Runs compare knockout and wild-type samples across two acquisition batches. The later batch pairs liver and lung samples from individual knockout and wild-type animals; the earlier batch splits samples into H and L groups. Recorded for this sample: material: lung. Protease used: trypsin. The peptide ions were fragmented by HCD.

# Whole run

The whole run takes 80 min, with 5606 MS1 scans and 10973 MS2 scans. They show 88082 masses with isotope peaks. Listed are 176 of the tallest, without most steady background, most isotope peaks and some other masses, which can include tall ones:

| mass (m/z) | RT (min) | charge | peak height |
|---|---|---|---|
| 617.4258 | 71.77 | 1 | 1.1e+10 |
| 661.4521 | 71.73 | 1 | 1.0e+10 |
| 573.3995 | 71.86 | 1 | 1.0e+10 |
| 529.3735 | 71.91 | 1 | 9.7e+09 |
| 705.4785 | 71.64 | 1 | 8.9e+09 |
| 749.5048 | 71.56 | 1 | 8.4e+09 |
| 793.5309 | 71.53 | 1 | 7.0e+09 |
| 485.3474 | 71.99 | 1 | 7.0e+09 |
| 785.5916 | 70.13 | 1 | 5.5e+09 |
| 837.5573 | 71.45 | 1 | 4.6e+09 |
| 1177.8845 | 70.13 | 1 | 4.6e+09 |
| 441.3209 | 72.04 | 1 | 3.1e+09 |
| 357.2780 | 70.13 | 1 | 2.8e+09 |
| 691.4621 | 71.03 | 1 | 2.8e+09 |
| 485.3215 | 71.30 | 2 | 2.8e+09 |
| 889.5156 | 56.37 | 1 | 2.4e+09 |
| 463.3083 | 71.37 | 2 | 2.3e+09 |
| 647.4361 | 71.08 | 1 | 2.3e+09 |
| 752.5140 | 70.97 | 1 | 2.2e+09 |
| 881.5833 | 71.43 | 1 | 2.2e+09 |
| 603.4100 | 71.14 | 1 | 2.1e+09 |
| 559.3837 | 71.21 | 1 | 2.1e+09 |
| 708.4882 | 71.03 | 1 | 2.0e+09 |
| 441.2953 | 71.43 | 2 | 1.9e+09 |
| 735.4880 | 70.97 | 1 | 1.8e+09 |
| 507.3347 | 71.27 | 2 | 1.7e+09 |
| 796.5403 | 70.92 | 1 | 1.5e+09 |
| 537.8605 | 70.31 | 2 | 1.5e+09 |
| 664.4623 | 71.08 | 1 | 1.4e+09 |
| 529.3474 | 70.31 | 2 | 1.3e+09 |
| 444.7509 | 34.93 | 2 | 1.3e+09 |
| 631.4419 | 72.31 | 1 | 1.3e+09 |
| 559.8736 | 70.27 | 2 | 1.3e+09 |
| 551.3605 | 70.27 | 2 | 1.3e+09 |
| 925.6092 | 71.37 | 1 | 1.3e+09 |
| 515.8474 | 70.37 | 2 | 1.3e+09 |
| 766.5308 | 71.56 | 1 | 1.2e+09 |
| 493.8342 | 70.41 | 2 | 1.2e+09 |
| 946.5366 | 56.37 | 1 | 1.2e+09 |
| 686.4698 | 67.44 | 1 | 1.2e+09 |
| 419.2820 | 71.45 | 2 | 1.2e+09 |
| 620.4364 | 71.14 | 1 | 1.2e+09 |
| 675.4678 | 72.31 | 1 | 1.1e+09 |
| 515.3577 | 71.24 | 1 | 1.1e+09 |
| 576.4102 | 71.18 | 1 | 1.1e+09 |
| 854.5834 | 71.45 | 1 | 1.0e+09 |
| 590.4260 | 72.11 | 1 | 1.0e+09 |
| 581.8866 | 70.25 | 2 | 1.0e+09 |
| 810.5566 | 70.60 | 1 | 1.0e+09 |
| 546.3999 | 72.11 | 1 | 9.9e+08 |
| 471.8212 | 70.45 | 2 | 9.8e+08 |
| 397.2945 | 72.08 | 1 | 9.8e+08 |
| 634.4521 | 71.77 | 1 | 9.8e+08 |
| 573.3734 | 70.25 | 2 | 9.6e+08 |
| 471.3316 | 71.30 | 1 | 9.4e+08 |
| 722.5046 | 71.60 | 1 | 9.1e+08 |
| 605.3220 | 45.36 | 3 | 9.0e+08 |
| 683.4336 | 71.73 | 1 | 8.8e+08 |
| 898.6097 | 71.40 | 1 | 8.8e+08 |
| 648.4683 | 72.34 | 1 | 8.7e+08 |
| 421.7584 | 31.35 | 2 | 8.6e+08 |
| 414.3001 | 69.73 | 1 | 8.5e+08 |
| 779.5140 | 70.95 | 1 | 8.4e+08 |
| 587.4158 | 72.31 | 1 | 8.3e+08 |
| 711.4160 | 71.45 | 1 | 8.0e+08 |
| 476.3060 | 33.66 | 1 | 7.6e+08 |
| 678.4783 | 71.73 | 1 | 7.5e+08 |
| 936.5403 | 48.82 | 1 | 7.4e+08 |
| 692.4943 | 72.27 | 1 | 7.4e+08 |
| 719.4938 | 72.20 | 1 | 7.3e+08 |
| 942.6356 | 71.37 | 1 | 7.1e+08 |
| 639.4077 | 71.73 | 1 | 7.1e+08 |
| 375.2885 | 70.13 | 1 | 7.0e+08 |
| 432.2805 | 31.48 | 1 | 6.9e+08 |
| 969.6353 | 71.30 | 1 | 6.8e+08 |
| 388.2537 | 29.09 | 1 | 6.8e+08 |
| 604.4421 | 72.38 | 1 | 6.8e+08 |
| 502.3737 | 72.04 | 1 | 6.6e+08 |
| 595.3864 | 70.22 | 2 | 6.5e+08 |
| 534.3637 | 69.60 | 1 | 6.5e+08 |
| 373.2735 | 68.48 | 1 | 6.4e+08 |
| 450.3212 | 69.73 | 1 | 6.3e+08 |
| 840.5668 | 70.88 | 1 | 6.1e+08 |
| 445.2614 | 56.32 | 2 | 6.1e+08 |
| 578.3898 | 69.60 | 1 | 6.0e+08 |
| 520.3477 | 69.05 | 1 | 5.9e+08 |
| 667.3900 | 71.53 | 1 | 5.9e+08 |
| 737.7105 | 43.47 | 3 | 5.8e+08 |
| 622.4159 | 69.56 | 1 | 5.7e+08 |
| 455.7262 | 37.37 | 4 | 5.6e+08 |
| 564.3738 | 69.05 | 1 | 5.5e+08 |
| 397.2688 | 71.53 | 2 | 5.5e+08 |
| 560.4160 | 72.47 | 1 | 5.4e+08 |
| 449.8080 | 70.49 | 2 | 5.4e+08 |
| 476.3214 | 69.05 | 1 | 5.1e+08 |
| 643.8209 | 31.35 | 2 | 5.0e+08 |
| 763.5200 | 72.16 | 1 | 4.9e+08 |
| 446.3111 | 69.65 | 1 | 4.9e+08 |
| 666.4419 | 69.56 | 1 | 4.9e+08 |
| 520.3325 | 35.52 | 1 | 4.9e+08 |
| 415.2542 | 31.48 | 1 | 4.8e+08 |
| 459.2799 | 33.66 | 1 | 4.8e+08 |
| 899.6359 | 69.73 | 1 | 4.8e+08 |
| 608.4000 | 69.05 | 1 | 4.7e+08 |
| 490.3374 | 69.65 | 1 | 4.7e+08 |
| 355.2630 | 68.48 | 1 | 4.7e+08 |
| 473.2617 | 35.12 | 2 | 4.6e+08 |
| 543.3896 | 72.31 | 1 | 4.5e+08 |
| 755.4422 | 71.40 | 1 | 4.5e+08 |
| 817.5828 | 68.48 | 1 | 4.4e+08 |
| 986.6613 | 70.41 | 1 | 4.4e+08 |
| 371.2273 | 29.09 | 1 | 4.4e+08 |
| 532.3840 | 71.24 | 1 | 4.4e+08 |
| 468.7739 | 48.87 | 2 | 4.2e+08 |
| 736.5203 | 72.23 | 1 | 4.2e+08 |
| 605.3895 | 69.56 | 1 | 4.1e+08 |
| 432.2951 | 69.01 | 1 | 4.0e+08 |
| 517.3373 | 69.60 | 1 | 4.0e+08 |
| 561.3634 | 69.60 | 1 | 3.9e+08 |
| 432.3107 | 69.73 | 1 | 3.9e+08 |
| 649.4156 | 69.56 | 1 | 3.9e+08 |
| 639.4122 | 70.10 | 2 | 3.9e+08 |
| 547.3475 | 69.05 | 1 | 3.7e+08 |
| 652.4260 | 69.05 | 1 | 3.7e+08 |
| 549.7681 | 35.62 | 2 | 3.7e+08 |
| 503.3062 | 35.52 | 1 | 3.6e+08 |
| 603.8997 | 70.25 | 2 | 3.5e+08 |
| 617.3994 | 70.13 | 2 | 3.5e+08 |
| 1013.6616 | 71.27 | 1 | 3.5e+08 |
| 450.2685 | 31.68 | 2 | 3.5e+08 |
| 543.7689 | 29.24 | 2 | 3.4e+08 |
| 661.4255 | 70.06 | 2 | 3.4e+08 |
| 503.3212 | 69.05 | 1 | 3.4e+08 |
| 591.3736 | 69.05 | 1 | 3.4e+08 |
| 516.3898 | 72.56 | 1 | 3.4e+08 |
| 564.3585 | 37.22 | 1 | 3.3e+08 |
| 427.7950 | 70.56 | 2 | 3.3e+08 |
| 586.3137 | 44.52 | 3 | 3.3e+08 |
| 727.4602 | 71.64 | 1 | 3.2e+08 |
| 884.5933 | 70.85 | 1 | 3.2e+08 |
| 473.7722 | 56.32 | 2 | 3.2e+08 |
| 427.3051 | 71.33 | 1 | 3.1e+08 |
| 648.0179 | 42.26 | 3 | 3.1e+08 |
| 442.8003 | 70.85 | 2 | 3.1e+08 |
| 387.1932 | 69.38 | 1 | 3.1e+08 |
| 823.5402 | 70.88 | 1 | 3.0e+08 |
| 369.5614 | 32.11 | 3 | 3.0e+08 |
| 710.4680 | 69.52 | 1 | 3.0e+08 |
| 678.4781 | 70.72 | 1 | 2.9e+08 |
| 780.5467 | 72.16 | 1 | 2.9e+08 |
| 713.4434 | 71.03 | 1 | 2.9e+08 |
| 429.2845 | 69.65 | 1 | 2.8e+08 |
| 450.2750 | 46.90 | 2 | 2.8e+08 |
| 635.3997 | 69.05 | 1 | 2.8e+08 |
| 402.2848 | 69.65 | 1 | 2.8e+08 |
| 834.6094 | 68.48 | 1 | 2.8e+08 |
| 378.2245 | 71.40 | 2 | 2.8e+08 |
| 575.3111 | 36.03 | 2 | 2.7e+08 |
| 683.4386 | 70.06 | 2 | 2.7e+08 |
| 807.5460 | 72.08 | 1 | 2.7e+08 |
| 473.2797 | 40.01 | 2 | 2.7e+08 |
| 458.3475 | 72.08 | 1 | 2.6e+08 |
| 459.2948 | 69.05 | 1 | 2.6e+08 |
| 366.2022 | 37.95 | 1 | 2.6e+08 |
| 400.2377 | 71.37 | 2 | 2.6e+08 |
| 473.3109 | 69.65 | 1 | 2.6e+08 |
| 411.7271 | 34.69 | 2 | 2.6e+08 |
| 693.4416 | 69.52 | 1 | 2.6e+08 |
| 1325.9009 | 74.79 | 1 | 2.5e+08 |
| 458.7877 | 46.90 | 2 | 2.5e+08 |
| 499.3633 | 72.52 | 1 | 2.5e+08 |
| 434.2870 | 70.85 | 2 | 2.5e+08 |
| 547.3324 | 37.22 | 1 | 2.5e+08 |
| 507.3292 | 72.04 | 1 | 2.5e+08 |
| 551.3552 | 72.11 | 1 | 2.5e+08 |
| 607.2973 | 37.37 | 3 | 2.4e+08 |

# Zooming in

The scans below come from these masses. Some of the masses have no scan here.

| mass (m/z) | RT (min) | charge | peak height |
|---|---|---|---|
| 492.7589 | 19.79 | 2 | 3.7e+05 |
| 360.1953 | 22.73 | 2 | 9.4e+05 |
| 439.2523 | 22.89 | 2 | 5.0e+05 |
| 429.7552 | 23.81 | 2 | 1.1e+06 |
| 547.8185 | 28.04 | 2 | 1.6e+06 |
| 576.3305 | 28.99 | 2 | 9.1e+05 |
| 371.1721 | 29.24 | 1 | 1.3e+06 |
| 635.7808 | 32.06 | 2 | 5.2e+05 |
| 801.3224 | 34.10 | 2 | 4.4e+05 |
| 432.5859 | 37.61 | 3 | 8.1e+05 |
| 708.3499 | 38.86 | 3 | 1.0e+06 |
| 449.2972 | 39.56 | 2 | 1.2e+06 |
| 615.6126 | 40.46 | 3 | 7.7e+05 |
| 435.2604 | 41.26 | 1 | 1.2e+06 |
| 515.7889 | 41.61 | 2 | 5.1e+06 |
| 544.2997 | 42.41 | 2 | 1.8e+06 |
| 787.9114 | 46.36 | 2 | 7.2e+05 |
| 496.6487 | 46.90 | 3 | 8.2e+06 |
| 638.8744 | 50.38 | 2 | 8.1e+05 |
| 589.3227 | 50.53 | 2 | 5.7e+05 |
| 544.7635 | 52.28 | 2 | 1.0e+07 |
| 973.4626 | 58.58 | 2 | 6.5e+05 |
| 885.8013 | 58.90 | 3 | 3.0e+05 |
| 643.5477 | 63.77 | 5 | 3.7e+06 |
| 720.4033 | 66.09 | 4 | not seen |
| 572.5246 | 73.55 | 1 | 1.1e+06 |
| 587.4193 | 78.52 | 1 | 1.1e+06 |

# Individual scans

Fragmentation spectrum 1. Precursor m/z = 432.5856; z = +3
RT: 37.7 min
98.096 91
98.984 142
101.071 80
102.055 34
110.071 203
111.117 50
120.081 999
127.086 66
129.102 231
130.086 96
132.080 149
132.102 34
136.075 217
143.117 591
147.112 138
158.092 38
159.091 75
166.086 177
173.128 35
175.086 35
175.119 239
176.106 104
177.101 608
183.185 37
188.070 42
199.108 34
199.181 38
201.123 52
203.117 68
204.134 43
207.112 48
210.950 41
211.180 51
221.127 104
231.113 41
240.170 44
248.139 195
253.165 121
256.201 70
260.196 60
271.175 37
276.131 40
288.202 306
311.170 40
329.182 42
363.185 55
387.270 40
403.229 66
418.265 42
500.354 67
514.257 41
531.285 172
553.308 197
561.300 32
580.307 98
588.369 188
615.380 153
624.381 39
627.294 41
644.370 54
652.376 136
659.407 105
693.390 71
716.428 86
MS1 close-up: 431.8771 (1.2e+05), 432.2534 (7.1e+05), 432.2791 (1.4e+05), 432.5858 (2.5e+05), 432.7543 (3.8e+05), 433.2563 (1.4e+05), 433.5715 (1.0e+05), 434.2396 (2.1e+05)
Sequence: LRPE(+57.02)VLQDLR (outside chance, 30%); or (+57.02)-LRPEVLQDLR (outside chance, 15%); or something unlisted (uncertain, 55%)
Fragment assignments (best match): immonium Q (101.07), b2-NH3²⁺ (127.09), y1-NH3 (158.09), y1 (175.12), b2-NH3 (253.17), y2-NH3 (271.18), y2 (288.20), y3 (403.23), y4-NH3 (514.26), y4 (531.29), b4 (553.31), a5 (624.38), y5 (644.37), b5 (652.38)

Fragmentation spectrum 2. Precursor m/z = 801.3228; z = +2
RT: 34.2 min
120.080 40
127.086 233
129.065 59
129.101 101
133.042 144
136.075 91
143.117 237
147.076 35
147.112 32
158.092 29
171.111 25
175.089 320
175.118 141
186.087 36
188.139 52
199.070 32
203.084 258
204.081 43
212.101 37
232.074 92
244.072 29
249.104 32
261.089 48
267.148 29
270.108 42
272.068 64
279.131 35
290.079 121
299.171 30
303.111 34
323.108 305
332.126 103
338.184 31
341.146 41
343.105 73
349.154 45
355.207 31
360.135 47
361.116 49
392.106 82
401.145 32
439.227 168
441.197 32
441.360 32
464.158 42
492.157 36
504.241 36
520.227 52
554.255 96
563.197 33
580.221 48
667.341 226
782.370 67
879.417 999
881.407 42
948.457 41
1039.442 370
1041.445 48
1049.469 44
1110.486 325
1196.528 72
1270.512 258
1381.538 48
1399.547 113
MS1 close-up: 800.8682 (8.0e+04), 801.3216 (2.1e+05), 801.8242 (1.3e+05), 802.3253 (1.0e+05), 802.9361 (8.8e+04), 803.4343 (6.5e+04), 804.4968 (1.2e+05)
Sequence: AMEC(+57.02)AC(+57.02)PDIDTYR (secure, 99%)
Fragment assignments: immonium C(cam) (133.04), immonium Y (136.08), y1-NH3 (158.09), a2 (175.09), y1 (175.12), b2 (203.08), int(C(+57.02)A-CO) (204.08), int(C(+57.02)A) (232.07), int(ME) (261.09), int(EC(+57.02)-H2O) (272.07), int(EC(+57.02)) (290.08), b3 (332.13), y2 (338.18), int(EC(+57.02)A-H2O) (343.11), int(EC(+57.02)A) (361.12), int(C(+57.02)AC(+57.02)) (392.11), y3 (439.23), int(PDID) (441.20), a4 (464.16), b4 (492.16), y8²⁺ (520.23), y4 (554.26), b5 (563.20), y5 (667.34), y6 (782.37), y7 (879.42), y8 (1039.44), y9 (1110.49), y10 (1270.51), y11-H2O (1381.54), y11 (1399.55)

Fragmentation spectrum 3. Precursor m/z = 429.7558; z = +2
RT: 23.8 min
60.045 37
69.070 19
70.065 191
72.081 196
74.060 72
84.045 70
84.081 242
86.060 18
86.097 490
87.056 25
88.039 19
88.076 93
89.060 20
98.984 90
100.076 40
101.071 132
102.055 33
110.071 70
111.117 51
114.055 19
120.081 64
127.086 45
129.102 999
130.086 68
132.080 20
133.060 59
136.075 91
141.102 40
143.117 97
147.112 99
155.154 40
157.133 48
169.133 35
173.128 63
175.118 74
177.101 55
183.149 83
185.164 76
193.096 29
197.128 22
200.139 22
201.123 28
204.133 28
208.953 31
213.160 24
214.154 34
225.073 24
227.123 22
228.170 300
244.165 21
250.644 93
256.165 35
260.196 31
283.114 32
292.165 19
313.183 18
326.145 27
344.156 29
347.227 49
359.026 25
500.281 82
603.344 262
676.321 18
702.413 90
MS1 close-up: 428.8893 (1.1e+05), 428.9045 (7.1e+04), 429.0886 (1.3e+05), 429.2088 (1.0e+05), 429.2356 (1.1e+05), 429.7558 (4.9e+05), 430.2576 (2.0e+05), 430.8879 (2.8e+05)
Sequence: (+57.02)-VVGAQSLK (probable, 90%)
Fragment assignments: immonium S (60.05), immonium V (72.08), immonium Q-NH3 (84.05), immonium K-NH3 (84.08), immonium L/I (86.10), immonium Q (101.07), a1 (129.10), y1-NH3 (130.09), y1 (147.11), int(SL-CO) (173.13), int(SL) (201.12), a2 (228.17), b2 (256.17), y2 (260.20), b3 (313.18), int(GAQS) (344.16), y3 (347.23), y6 (603.34), y7 (702.41)

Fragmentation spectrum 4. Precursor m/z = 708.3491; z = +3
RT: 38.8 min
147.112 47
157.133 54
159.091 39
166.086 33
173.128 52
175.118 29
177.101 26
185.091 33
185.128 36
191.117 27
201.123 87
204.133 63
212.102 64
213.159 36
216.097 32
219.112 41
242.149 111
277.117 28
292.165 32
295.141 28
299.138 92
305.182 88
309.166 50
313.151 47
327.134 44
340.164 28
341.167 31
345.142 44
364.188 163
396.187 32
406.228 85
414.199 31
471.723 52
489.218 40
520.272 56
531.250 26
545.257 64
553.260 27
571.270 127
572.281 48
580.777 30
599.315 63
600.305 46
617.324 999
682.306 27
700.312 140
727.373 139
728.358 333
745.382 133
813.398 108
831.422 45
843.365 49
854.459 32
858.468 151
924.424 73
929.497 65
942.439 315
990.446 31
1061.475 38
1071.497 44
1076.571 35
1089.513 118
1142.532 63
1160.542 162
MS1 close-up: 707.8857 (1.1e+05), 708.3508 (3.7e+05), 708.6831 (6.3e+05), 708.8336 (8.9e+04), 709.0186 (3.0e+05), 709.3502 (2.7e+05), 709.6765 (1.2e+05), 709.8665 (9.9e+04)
Sequence: (+57.02)-VTTMDAELEFAIQPNTTGK (outside chance, 25%); or VTTM(+57.02)DAELEFAIQPNTTGK (outside chance, 15%); or VTTMDAELE(+57.02)FAIQPNTTGK (outside chance, 5%); or VTTMDAE(+57.02)LEFAIQPNTTGK (outside chance, 5%); or something unlisted (uncertain, 50%)
Fragment assignments (best match): y1 (147.11), int(AI-CO) (157.13), int(AI) (185.13), int(FA-CO) (191.12), y2 (204.13), int(PN) (212.10), int(NT) (216.10), int(FA) (219.11), int(IQ) (242.15), int(EF) (277.12), int(PNT-H2O) (295.14), y3 (305.18), y6²⁺ (309.17), int(PNT) (313.15), int(QPN) (340.16), y7-H2O²⁺ (364.19), y4 (406.23), int(PNTT) (414.20), y5 (520.27), y6-H2O (599.32), y6-NH3 (600.31), y6 (617.32), y7-H2O (727.37), y7-NH3 (728.36), y7 (745.38), y8 (858.47), y9 (929.50), y10 (1076.57)

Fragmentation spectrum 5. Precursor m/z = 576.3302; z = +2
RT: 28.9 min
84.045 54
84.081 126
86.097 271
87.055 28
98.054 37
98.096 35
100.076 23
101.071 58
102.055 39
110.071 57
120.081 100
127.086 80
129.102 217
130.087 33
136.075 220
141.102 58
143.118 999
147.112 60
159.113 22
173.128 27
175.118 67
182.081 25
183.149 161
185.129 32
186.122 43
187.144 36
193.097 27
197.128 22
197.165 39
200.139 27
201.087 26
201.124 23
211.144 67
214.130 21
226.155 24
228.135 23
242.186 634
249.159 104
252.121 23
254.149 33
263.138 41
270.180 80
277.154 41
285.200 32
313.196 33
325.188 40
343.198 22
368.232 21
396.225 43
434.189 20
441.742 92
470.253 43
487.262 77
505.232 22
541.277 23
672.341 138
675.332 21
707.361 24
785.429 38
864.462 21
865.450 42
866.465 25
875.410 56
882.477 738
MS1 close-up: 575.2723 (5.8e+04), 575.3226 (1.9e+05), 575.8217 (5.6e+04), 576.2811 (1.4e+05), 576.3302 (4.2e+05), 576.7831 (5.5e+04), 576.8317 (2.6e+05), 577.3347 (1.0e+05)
Sequence: (+57.02)-IVPIGQPSQR (uncertain, 60%); or something unlisted (uncertain, 40%)
Fragment assignments: immonium Q-NH3 (84.05), immonium L/I (86.10), immonium Q (101.07), a1 (143.12), y1 (175.12), int(PI-CO) (183.15), int(VP) (197.13), int(PI) (211.14), a2 (242.19), b2 (270.18), int(PIGQ) (396.23), y8²⁺ (441.74), y4 (487.26), y6 (672.34), y7 (785.43), y8-H2O (864.46), y8-NH3 (865.45), y8 (882.48)

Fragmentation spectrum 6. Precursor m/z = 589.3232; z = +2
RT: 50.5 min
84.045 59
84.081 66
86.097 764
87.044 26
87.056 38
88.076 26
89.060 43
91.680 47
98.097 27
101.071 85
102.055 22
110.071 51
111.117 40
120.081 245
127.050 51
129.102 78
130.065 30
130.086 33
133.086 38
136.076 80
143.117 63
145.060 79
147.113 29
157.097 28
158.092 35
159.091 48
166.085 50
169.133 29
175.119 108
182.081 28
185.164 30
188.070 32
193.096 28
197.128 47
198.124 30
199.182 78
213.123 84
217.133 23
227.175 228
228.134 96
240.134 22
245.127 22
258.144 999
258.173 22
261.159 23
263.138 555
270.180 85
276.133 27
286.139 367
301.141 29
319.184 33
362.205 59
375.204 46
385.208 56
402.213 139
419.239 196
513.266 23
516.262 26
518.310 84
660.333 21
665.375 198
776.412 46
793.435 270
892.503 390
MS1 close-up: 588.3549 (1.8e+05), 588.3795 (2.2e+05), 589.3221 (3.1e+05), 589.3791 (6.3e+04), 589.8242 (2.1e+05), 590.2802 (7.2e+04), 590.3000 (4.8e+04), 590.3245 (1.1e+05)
Sequence: (+57.02)-DIVQFVPFR (uncertain, 60%); or D(+57.02)IVQFVPFR (outside chance, 5%); or something unlisted (outside chance, 35%)
Fragment assignments (best match): immonium Q-NH3 (84.05), immonium L/I (86.10), immonium Q (101.07), immonium F (120.08), a1 (145.06), y1-NH3 (158.09), int(VP-CO) (169.13), y1 (175.12), int(VP) (197.13), int(PF-CO) (217.13), int(VQ) (228.13), int(PF) (245.13), a2 (258.14), int(QF) (276.13), b2 (286.14), int(VQF) (375.20), b3 (385.21), y3-NH3 (402.21), y3 (419.24), b4 (513.27), y4 (518.31), b5 (660.33), y5 (665.38), y6-NH3 (776.41), y6 (793.44), y7 (892.50)

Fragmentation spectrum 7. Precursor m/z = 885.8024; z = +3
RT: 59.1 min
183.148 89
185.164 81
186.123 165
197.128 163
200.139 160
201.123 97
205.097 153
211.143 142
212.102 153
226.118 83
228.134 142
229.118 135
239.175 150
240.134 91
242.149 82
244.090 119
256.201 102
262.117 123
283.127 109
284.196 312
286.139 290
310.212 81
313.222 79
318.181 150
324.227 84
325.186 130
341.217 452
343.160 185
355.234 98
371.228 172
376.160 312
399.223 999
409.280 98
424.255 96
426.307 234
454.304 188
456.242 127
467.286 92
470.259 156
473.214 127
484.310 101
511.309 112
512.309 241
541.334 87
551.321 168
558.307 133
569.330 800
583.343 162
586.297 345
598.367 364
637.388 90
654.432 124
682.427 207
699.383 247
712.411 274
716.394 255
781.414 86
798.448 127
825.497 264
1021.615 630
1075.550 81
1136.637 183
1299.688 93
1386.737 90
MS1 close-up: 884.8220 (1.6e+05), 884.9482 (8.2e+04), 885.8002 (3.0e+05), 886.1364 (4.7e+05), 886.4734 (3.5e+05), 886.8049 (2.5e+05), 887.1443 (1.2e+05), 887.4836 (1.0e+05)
Sequence: (+57.02)-FGNPLLVQDVESYDPVLNPVLNR (probable, 90%)
Fragment assignments: b1 (205.10), b2 (262.12), int(PVL) (310.21), int(PLL) (324.23), int(NPL) (325.19), int(LVQ) (341.22), int(VQD) (343.16), b3 (376.16), int(PVLN) (424.26), int(LLVQ) (454.30), int(LVQD) (456.24), b4 (473.21), y9²⁺ (511.31), a5 (558.31), b5 (586.30), y5 (598.37), b6 (699.38), y6 (712.41), b7-NH3 (781.41), b7 (798.45), y7 (825.50), y9 (1021.62), y10 (1136.64), y11 (1299.69), y12 (1386.74)

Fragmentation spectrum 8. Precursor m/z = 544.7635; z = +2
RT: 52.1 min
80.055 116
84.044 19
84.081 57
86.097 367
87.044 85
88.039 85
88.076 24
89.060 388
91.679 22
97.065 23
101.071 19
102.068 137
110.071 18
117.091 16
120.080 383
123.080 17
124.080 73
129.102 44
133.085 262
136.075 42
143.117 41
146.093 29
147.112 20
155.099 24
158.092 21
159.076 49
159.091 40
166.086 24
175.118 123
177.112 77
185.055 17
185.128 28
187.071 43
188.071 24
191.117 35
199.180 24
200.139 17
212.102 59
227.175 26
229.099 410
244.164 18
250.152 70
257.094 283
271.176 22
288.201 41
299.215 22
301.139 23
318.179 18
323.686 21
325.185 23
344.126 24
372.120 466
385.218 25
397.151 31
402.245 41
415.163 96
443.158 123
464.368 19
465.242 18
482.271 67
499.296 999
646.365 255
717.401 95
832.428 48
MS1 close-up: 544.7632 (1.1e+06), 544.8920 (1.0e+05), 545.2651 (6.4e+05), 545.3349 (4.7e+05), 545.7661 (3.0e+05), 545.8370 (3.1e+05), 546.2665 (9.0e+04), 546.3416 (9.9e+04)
Sequence: unidentified

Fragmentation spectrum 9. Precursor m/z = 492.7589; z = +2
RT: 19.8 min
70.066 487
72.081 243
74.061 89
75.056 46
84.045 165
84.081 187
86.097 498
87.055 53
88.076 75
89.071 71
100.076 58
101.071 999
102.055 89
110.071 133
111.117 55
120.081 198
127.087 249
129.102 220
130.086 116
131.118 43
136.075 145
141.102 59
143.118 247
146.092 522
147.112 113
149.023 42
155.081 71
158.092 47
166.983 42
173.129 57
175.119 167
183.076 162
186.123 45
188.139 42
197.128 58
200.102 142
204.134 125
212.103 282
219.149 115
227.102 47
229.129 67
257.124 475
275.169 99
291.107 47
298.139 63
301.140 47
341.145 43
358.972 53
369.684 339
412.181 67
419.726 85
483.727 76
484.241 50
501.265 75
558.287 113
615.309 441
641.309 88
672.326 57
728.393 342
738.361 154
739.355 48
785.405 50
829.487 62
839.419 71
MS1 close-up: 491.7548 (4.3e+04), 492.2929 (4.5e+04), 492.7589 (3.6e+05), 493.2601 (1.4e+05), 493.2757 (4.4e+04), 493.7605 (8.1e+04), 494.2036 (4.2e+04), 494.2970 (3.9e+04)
Sequence: (+57.02)-AQIGGPEAGK (outside chance, 35%); or (+57.02)-AQLGGPEAGK (outside chance, 35%); or something unlisted (outside chance, 30%)
Fragment assignments (best match): immonium P (70.07), immonium E-H2O (84.05), immonium K-NH3 (84.08), immonium L/I (86.10), a1 (101.07), immonium E (102.06), int(GP-CO) (127.09), y1-H2O (129.10), y1-NH3 (130.09), y1 (147.11), int(GP) (155.08), y2-H2O (186.12), y2 (204.13), int(GGP) (212.10), int(PE) (227.10), a2 (229.13), b2 (257.12), y3 (275.17), int(PEA) (298.14), int(GGPE) (341.15), y9-H2O²⁺ (419.73), parent-NH3²⁺ (484.24), y5 (501.27), y6 (558.29), y7 (615.31), y8 (728.39), y9-NH3 (839.42)

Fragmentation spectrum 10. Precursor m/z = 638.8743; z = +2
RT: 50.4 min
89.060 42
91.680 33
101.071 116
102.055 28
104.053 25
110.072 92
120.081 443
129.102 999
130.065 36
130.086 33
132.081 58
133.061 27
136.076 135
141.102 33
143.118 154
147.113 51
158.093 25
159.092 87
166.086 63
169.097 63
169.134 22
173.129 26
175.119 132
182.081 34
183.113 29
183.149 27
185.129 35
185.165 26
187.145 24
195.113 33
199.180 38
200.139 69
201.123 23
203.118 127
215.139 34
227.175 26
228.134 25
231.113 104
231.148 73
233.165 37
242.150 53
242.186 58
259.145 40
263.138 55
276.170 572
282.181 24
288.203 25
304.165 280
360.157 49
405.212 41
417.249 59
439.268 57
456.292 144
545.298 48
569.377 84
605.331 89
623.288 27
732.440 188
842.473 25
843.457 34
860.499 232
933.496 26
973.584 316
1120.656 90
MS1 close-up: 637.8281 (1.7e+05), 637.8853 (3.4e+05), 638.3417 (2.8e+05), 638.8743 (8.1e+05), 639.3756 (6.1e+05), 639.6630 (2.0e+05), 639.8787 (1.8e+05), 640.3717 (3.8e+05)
Sequence: (+57.02)-VFLQYLPAIR (probable, 85%); or something unlisted (outside chance, 15%)
Fragment assignments: immonium Q (101.07), immonium F (120.08), a1 (129.10), immonium Y (136.08), int(PA-CO) (141.10), y1-NH3 (158.09), int(PA) (169.10), y1 (175.12), int(AI) (185.13), int(LQ) (242.15), a2 (276.17), int(LPA) (282.18), y2 (288.20), b2 (304.17), int(LQY) (405.21), b3 (417.25), y4-NH3 (439.27), y4 (456.29), y5 (569.38), y6 (732.44), y7 (860.50), y8 (973.58), y9 (1120.66)

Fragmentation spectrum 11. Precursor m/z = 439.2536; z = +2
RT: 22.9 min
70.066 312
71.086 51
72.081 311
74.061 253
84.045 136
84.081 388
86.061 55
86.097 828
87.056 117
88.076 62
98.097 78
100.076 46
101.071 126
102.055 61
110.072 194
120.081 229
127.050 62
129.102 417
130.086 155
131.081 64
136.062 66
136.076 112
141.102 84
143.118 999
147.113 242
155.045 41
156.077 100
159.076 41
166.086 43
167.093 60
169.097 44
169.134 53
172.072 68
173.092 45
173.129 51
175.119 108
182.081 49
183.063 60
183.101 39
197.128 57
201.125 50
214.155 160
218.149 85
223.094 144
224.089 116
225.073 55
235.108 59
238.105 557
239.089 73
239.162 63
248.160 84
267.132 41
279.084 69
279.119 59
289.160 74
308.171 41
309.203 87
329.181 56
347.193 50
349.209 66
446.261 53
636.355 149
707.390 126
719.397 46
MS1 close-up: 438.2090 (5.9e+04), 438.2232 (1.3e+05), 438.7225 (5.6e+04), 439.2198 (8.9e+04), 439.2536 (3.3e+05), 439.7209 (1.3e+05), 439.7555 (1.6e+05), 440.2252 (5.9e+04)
Sequence: (+57.02)-LASSLTTK (favoured, 75%); or something unlisted (outside chance, 25%)
Fragment assignments: immonium T (74.06), immonium K-NH3 (84.08), immonium L/I (86.10), y1-H2O (129.10), y1-NH3 (130.09), a1 (143.12), y1 (147.11), a2 (214.16), y2 (248.16), b3 (329.18), y3 (349.21), y6 (636.36), y7 (707.39)

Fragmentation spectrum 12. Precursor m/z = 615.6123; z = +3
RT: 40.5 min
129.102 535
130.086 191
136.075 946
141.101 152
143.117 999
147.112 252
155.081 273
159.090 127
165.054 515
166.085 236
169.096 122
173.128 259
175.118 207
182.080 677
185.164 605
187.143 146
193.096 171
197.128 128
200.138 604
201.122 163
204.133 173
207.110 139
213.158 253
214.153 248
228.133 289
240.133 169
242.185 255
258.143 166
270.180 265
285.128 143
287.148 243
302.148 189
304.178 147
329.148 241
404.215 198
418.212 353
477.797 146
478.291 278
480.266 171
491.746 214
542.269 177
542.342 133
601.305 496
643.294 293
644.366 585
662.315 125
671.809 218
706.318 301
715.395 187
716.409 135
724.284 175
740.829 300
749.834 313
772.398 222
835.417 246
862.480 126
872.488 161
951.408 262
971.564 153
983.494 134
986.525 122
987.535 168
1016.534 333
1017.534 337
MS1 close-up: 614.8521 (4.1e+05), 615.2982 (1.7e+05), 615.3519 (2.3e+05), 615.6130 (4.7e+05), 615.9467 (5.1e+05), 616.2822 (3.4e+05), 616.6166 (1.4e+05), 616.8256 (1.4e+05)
Sequence: FRPAEPHFTSDGSSFY (secure, 99%)
Fragment assignments: immonium Y (136.08), y1 (182.08), b2-NH3 (287.15), b2 (304.18), y2 (329.15), b7²⁺ (418.21), b8²⁺ (491.75), b9²⁺ (542.27), b5 (601.31), b11²⁺ (643.29), b12²⁺ (671.81), b13-H2O²⁺ (706.32), b14-H2O²⁺ (749.83), b7 (835.42)

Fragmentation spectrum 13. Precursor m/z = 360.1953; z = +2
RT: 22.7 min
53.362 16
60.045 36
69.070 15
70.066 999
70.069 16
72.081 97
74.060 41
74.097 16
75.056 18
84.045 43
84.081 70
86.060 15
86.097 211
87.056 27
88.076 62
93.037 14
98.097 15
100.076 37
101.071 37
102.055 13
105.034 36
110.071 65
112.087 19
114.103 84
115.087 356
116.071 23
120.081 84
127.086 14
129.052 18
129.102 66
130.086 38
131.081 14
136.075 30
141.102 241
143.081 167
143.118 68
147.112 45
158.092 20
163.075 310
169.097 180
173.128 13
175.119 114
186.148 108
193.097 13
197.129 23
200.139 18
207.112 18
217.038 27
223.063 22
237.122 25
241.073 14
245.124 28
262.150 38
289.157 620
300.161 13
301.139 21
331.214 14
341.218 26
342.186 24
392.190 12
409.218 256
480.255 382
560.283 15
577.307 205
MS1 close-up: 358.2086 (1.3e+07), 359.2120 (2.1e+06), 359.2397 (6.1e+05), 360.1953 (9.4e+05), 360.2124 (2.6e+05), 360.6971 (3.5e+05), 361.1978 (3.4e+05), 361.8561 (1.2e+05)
Sequence: AAPAGVHP (probable, 85%); or something unlisted (outside chance, 15%)
Fragment assignments: immonium P (70.07), immonium V (72.08), immonium H (110.07), a2 (115.09), y1 (116.07), int(AP-CO) (141.10), b2 (143.08), int(AP) (169.10), y6²⁺ (289.16), y4 (409.22), y5 (480.26), y6 (577.31)

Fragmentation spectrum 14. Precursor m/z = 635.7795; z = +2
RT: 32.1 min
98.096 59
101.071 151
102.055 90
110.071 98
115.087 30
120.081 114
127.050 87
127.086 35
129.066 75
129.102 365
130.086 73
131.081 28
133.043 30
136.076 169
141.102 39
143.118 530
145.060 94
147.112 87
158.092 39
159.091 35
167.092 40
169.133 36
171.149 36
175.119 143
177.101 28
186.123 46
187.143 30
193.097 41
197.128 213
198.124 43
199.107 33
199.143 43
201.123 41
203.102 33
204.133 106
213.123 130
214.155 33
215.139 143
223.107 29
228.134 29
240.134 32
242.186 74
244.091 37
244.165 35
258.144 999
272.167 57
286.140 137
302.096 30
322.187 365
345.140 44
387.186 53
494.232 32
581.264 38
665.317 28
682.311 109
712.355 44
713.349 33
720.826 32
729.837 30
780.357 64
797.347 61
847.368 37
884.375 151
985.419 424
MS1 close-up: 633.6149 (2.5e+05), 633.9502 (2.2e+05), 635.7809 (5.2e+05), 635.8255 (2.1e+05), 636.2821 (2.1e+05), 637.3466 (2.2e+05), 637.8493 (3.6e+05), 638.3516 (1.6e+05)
Sequence: (+57.02)-DITSDTSGDFR (favoured, 65%); or something unlisted (outside chance, 35%)
Fragment assignments: immonium F (120.08), a1 (145.06), y1-NH3 (158.09), y1 (175.12), int(IT-CO) (187.14), int(IT-H2O) (197.13), int(IT) (215.14), a2 (258.14), b2 (286.14), y2 (322.19), b3 (387.19), y4 (494.23), y5 (581.26), y6 (682.31), y7 (797.35), y8 (884.38), y9 (985.42)

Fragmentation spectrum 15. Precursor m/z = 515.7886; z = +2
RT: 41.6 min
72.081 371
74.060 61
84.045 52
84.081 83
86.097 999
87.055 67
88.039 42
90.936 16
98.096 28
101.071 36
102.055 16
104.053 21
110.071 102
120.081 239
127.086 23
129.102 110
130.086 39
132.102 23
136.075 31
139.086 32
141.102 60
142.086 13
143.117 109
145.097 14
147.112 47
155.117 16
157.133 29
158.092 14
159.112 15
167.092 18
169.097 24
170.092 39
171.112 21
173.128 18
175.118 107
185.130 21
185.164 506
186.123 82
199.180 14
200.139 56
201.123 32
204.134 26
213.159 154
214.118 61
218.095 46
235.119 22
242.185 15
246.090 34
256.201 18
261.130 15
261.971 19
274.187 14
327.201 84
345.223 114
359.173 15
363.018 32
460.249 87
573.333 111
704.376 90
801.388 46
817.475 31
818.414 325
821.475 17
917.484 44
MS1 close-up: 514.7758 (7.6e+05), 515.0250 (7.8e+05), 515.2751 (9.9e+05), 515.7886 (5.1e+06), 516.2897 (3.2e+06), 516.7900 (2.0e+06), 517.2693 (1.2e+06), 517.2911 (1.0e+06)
Sequence: LVNMLDAVR (secure, 99%)
Fragment assignments: immonium V (72.08), immonium L/I (86.10), immonium N (87.06), immonium D (88.04), immonium M (104.05), int(AV-CO) (143.12), y1-NH3 (158.09), int(AV) (171.11), y1 (175.12), a2 (185.16), int(VN-CO) (186.12), b2 (213.16), int(VN) (214.12), int(NM-CO) (218.10), int(NM) (246.09), y2 (274.19), b3 (327.20), y3 (345.22), int(NML) (359.17), y4 (460.25), y5 (573.33), y6 (704.38), y7-NH3 (801.39), y7 (818.41), y8 (917.48)

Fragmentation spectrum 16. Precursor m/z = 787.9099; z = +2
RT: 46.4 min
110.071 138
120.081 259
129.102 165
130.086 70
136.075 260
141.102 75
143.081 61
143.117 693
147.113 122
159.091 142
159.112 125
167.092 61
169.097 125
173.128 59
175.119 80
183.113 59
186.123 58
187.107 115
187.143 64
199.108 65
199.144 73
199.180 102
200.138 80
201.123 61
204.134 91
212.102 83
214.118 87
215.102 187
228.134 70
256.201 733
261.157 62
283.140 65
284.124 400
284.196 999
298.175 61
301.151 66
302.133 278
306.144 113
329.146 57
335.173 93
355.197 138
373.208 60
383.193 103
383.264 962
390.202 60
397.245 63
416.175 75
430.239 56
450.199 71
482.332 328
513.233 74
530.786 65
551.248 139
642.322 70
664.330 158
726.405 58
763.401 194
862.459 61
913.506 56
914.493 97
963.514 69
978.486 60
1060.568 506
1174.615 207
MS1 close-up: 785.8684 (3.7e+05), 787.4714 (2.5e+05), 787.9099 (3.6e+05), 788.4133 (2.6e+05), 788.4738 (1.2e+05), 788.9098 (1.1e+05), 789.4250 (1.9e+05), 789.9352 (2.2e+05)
Sequence: VN(+0.98)SVNPTVVLTDMGK (secure, 98%)
Fragment assignments: y1-H2O (129.10), y1-NH3 (130.09), y1 (147.11), y2-H2O (186.12), a2 (187.11), y2 (204.13), b2 (215.10), int(SVN-H2O) (283.14), b3-H2O (284.12), int(PTV) (298.18), int(SVN) (301.15), b3 (302.13), y3 (335.17), b4-H2O (383.19), int(PTVV) (397.25), int(N(+0.98)SVN) (416.18), y4 (450.20), y10²⁺ (530.79), y5 (551.25), y6 (664.33), y7 (763.40), y8 (862.46), y9 (963.51), y10 (1060.57), y11 (1174.62)

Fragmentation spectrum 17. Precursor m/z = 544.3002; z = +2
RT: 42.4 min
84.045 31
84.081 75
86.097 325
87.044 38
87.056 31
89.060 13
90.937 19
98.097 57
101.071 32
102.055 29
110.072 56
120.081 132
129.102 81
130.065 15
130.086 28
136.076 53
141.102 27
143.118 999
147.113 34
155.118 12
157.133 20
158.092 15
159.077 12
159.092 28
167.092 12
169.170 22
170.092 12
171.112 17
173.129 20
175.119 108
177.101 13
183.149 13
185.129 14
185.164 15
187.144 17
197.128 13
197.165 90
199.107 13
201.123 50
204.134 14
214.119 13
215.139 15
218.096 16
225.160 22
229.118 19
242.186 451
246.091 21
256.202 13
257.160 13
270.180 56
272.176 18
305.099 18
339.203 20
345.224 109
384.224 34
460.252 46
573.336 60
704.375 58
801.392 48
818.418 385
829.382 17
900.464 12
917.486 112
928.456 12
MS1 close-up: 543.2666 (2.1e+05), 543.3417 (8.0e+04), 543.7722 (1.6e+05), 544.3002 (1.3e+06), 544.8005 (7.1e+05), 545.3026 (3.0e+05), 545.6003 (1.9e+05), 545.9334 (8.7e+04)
Against scan 15, this peptide measures about 57.02 Da heavier. The peaks in common include that scan's y1, y3, y4, y5, y6, y7 and y8. Moved by the same mass: that scan's b2 to 270.18, b3 to 384.22.
Sequence: (+57.02)-LVNMLDAVR (probable, 85%); or something unlisted (outside chance, 15%)
Fragment assignments: immonium L/I (86.10), immonium N (87.06), a1 (143.12), y1-NH3 (158.09), b1 (171.11), y1 (175.12), int(LD-CO) (201.12), int(VN) (214.12), int(NM-CO) (218.10), int(LD) (229.12), a2 (242.19), int(NM) (246.09), y2-NH3 (257.16), b2 (270.18), y3 (345.22), b3 (384.22), y4 (460.25), y5 (573.34), y6 (704.38), y7-NH3 (801.39), y7 (818.42), y8-NH3 (900.46), y8 (917.49)

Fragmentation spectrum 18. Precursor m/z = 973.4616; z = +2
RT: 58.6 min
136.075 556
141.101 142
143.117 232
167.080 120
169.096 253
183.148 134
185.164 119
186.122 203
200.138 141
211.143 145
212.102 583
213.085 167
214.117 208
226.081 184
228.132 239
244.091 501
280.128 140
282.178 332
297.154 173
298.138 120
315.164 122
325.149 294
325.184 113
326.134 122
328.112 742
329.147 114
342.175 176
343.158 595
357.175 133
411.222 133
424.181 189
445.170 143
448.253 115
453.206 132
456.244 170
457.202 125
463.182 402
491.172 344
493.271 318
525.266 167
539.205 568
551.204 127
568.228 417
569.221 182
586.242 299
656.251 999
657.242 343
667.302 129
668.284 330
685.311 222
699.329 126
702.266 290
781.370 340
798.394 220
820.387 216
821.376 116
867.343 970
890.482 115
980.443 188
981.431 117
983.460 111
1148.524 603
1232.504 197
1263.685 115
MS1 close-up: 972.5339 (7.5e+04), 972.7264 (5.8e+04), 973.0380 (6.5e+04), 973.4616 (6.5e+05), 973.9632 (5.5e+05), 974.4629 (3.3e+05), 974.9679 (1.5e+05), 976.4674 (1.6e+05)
Sequence: ENVQDVLPALPNPDDYF (secure, 99%)
Fragment assignments: immonium Y (136.08), int(PA-CO) (141.10), int(PA) (169.10), int(LP-CO) (183.15), int(NV-CO) (186.12), int(VQ-CO) (200.14), int(LP) (211.14), int(PN) (212.10), int(PD) (213.09), int(NV) (214.12), b2-H2O (226.08), int(VQ) (228.13), b2 (244.09), int(LPA) (282.18), a3 (315.16), b3-H2O (325.15), int(LPN) (325.18), b3-NH3 (326.13), int(PDD) (328.11), y2 (329.15), int(NVQ) (342.18), b3 (343.16), int(PNPD) (424.18), b4-H2O (453.21), int(QDVL) (456.24), int(NVQD) (457.20), int(PDDY) (491.17), int(PALPN) (493.27), int(PNPDD) (539.21), b5-H2O (568.23), b5-NH3 (569.22), b5 (586.24), y5 (656.25), b6-H2O (667.30), b6-NH3 (668.28), b6 (685.31), int(PNPDDY) (702.27), b7-NH3 (781.37), b7 (798.39), y7 (867.34), y10 (1148.52)

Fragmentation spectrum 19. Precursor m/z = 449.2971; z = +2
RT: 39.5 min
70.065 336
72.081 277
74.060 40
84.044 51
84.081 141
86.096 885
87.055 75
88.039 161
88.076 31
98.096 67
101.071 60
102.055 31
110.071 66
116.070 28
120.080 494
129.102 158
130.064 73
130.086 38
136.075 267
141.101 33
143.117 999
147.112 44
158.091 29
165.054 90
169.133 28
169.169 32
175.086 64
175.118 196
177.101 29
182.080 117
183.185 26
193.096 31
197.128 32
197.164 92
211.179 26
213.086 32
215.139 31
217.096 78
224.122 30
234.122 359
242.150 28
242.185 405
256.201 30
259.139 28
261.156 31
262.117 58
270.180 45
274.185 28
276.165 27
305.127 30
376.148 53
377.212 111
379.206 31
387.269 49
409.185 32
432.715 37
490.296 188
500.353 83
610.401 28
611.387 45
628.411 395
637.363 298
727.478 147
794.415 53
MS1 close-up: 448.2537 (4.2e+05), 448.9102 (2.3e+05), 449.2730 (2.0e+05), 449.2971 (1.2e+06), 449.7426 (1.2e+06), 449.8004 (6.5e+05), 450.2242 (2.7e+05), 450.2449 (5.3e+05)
Sequence: (+57.02)-LVQLLVR (probable, 85%); or something unlisted (outside chance, 15%)
Fragment assignments: immonium V (72.08), immonium Q-NH3 (84.04), immonium L/I (86.10), immonium Q (101.07), a1 (143.12), y1-NH3 (158.09), y1 (175.12), int(QL) (242.15), a2 (242.19), b2 (270.18), y2 (274.19), y3 (387.27), y4 (500.35), y5-NH3 (611.39), y5 (628.41), y6 (727.48)

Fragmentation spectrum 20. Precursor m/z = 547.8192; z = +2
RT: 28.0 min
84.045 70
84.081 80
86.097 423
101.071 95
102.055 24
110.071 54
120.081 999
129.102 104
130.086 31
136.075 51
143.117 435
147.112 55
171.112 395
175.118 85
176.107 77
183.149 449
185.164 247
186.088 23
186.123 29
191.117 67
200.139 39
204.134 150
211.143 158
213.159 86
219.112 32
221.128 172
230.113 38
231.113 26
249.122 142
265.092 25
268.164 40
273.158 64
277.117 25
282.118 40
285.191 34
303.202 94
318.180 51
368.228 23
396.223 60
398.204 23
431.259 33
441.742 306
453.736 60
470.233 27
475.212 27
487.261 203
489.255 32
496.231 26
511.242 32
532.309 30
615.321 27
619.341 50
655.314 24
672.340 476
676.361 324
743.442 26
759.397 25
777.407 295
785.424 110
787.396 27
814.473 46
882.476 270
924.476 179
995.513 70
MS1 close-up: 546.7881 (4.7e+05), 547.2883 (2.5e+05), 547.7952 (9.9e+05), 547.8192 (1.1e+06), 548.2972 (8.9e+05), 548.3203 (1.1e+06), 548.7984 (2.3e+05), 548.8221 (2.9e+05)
Sequence: IVPIGQPSQR (secure, 99%)
Fragment assignments: immonium Q-NH3 (84.05), immonium L/I (86.10), immonium Q (101.07), y1 (175.12), a2 (185.16), b2 (213.16), int(PIG) (268.16), int(PIGQ) (396.22), y8²⁺ (441.74), y4-NH3 (470.23), y4 (487.26), y5 (615.32), y6-NH3 (655.31), y6 (672.34), y7 (785.42), y8 (882.48)

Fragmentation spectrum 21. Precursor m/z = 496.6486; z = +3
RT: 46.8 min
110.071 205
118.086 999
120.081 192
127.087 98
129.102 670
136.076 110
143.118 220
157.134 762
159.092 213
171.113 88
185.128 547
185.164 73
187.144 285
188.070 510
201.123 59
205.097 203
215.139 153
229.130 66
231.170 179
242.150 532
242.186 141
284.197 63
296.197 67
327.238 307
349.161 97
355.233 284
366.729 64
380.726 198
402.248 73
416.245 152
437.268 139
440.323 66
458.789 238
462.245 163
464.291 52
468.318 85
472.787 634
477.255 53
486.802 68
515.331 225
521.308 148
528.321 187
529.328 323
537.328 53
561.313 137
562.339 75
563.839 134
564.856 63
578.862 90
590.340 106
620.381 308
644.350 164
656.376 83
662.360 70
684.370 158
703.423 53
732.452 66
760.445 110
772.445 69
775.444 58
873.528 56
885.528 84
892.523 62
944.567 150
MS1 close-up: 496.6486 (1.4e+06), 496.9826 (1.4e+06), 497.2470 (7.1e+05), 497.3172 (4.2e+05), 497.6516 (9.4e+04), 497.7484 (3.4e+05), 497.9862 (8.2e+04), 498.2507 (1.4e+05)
Sequence: LAGLLKPGGHLVTLV (secure, 99%)
Fragment assignments: immonium H (110.07), y1 (118.09), int(GL-CO) (143.12), a2 (157.13), int(GL) (171.11), b2 (185.13), int(TL-CO) (187.14), int(VT) (201.12), int(TL) (215.14), y2 (231.17), b3 (242.15), int(LK) (242.19), int(GLL) (284.20), a4 (327.24), int(PGGH) (349.16), b4 (355.23), a5 (440.32), int(PGGHL) (462.25), b5 (468.32), b10²⁺ (472.79), b11²⁺ (529.33), int(PGGHLV) (561.31), b12²⁺ (578.86), b13-H2O²⁺ (620.38), y9 (892.52), b10 (944.57)

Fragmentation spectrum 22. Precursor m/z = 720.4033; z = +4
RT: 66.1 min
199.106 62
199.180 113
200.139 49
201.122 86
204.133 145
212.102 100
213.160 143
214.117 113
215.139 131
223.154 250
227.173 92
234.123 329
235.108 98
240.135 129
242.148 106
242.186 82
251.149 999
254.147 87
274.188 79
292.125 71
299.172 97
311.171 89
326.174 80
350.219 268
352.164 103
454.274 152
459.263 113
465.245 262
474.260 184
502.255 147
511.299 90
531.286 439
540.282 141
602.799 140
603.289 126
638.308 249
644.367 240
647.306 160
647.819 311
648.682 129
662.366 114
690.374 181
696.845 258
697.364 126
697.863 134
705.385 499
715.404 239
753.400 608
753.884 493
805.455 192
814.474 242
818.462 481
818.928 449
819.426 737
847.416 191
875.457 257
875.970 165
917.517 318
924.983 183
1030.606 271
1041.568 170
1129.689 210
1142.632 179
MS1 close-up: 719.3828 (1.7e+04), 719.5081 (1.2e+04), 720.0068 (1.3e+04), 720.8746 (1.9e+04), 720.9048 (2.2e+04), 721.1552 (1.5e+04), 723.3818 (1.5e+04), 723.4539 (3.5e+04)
Sequence: LHVDPENFRLLGNMIVIVLGH(+57.02)HLGK (outside chance, 35%); or LHVDPENFRLLGNMIVIVLGHH(+57.02)LGK (outside chance, 35%); or something unlisted (outside chance, 30%)
Fragment assignments (best match): int(LL-CO) (199.18), y2 (204.13), int(IV) (213.16), a2 (223.15), int(LL) (227.17), b2 (251.15), b3 (350.22), y4 (454.27), y8²⁺ (459.26), b4 (465.25), int(LGH(+57.02)H) (502.26), b10-NH3²⁺ (602.80), y6 (705.39), b13²⁺ (753.40), y21³⁺ (805.46), y7 (818.46), b14²⁺ (818.93), b14²⁺+i (819.43), b15²⁺ (875.46), y8 (917.52), b16²⁺ (924.98), y9 (1030.61), y10 (1129.69)

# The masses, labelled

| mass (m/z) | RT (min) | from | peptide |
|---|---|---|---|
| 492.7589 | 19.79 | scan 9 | (+57.02)-AQIGGPEAGK (only a guess) |
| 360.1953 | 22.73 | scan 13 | AAPAGVHP |
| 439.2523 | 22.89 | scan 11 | (+57.02)-LASSLTTK (uncertain) |
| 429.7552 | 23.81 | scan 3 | (+57.02)-VVGAQSLK |
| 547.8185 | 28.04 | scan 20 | IVPIGQPSQR |
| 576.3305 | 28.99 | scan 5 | (+57.02)-IVPIGQPSQR (uncertain) |
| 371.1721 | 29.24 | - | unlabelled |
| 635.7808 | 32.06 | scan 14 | (+57.02)-DITSDTSGDFR (uncertain) |
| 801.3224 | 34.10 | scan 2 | AMEC(+57.02)AC(+57.02)PDIDTYR |
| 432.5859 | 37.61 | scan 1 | LRPE(+57.02)VLQDLR (only a guess) |
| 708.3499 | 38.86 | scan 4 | (+57.02)-VTTMDAELEFAIQPNTTGK (only a guess) |
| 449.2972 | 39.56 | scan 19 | (+57.02)-LVQLLVR |
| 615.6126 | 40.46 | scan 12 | FRPAEPHFTSDGSSFY |
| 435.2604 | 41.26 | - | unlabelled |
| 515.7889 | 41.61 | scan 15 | LVNMLDAVR |
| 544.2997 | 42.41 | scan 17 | (+57.02)-LVNMLDAVR |
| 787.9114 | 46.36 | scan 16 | VN(+0.98)SVNPTVVLTDMGK |
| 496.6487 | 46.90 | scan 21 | LAGLLKPGGHLVTLV |
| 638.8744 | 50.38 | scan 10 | (+57.02)-VFLQYLPAIR |
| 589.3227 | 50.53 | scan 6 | (+57.02)-DIVQFVPFR (uncertain) |
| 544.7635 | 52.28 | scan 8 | unlabelled |
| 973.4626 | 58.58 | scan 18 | ENVQDVLPALPNPDDYF |
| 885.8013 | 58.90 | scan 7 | (+57.02)-FGNPLLVQDVESYDPVLNPVLNR |
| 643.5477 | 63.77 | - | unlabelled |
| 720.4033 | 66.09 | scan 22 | LHVDPENFRLLGNMIVIVLGH(+57.02)HLGK (only a guess) |
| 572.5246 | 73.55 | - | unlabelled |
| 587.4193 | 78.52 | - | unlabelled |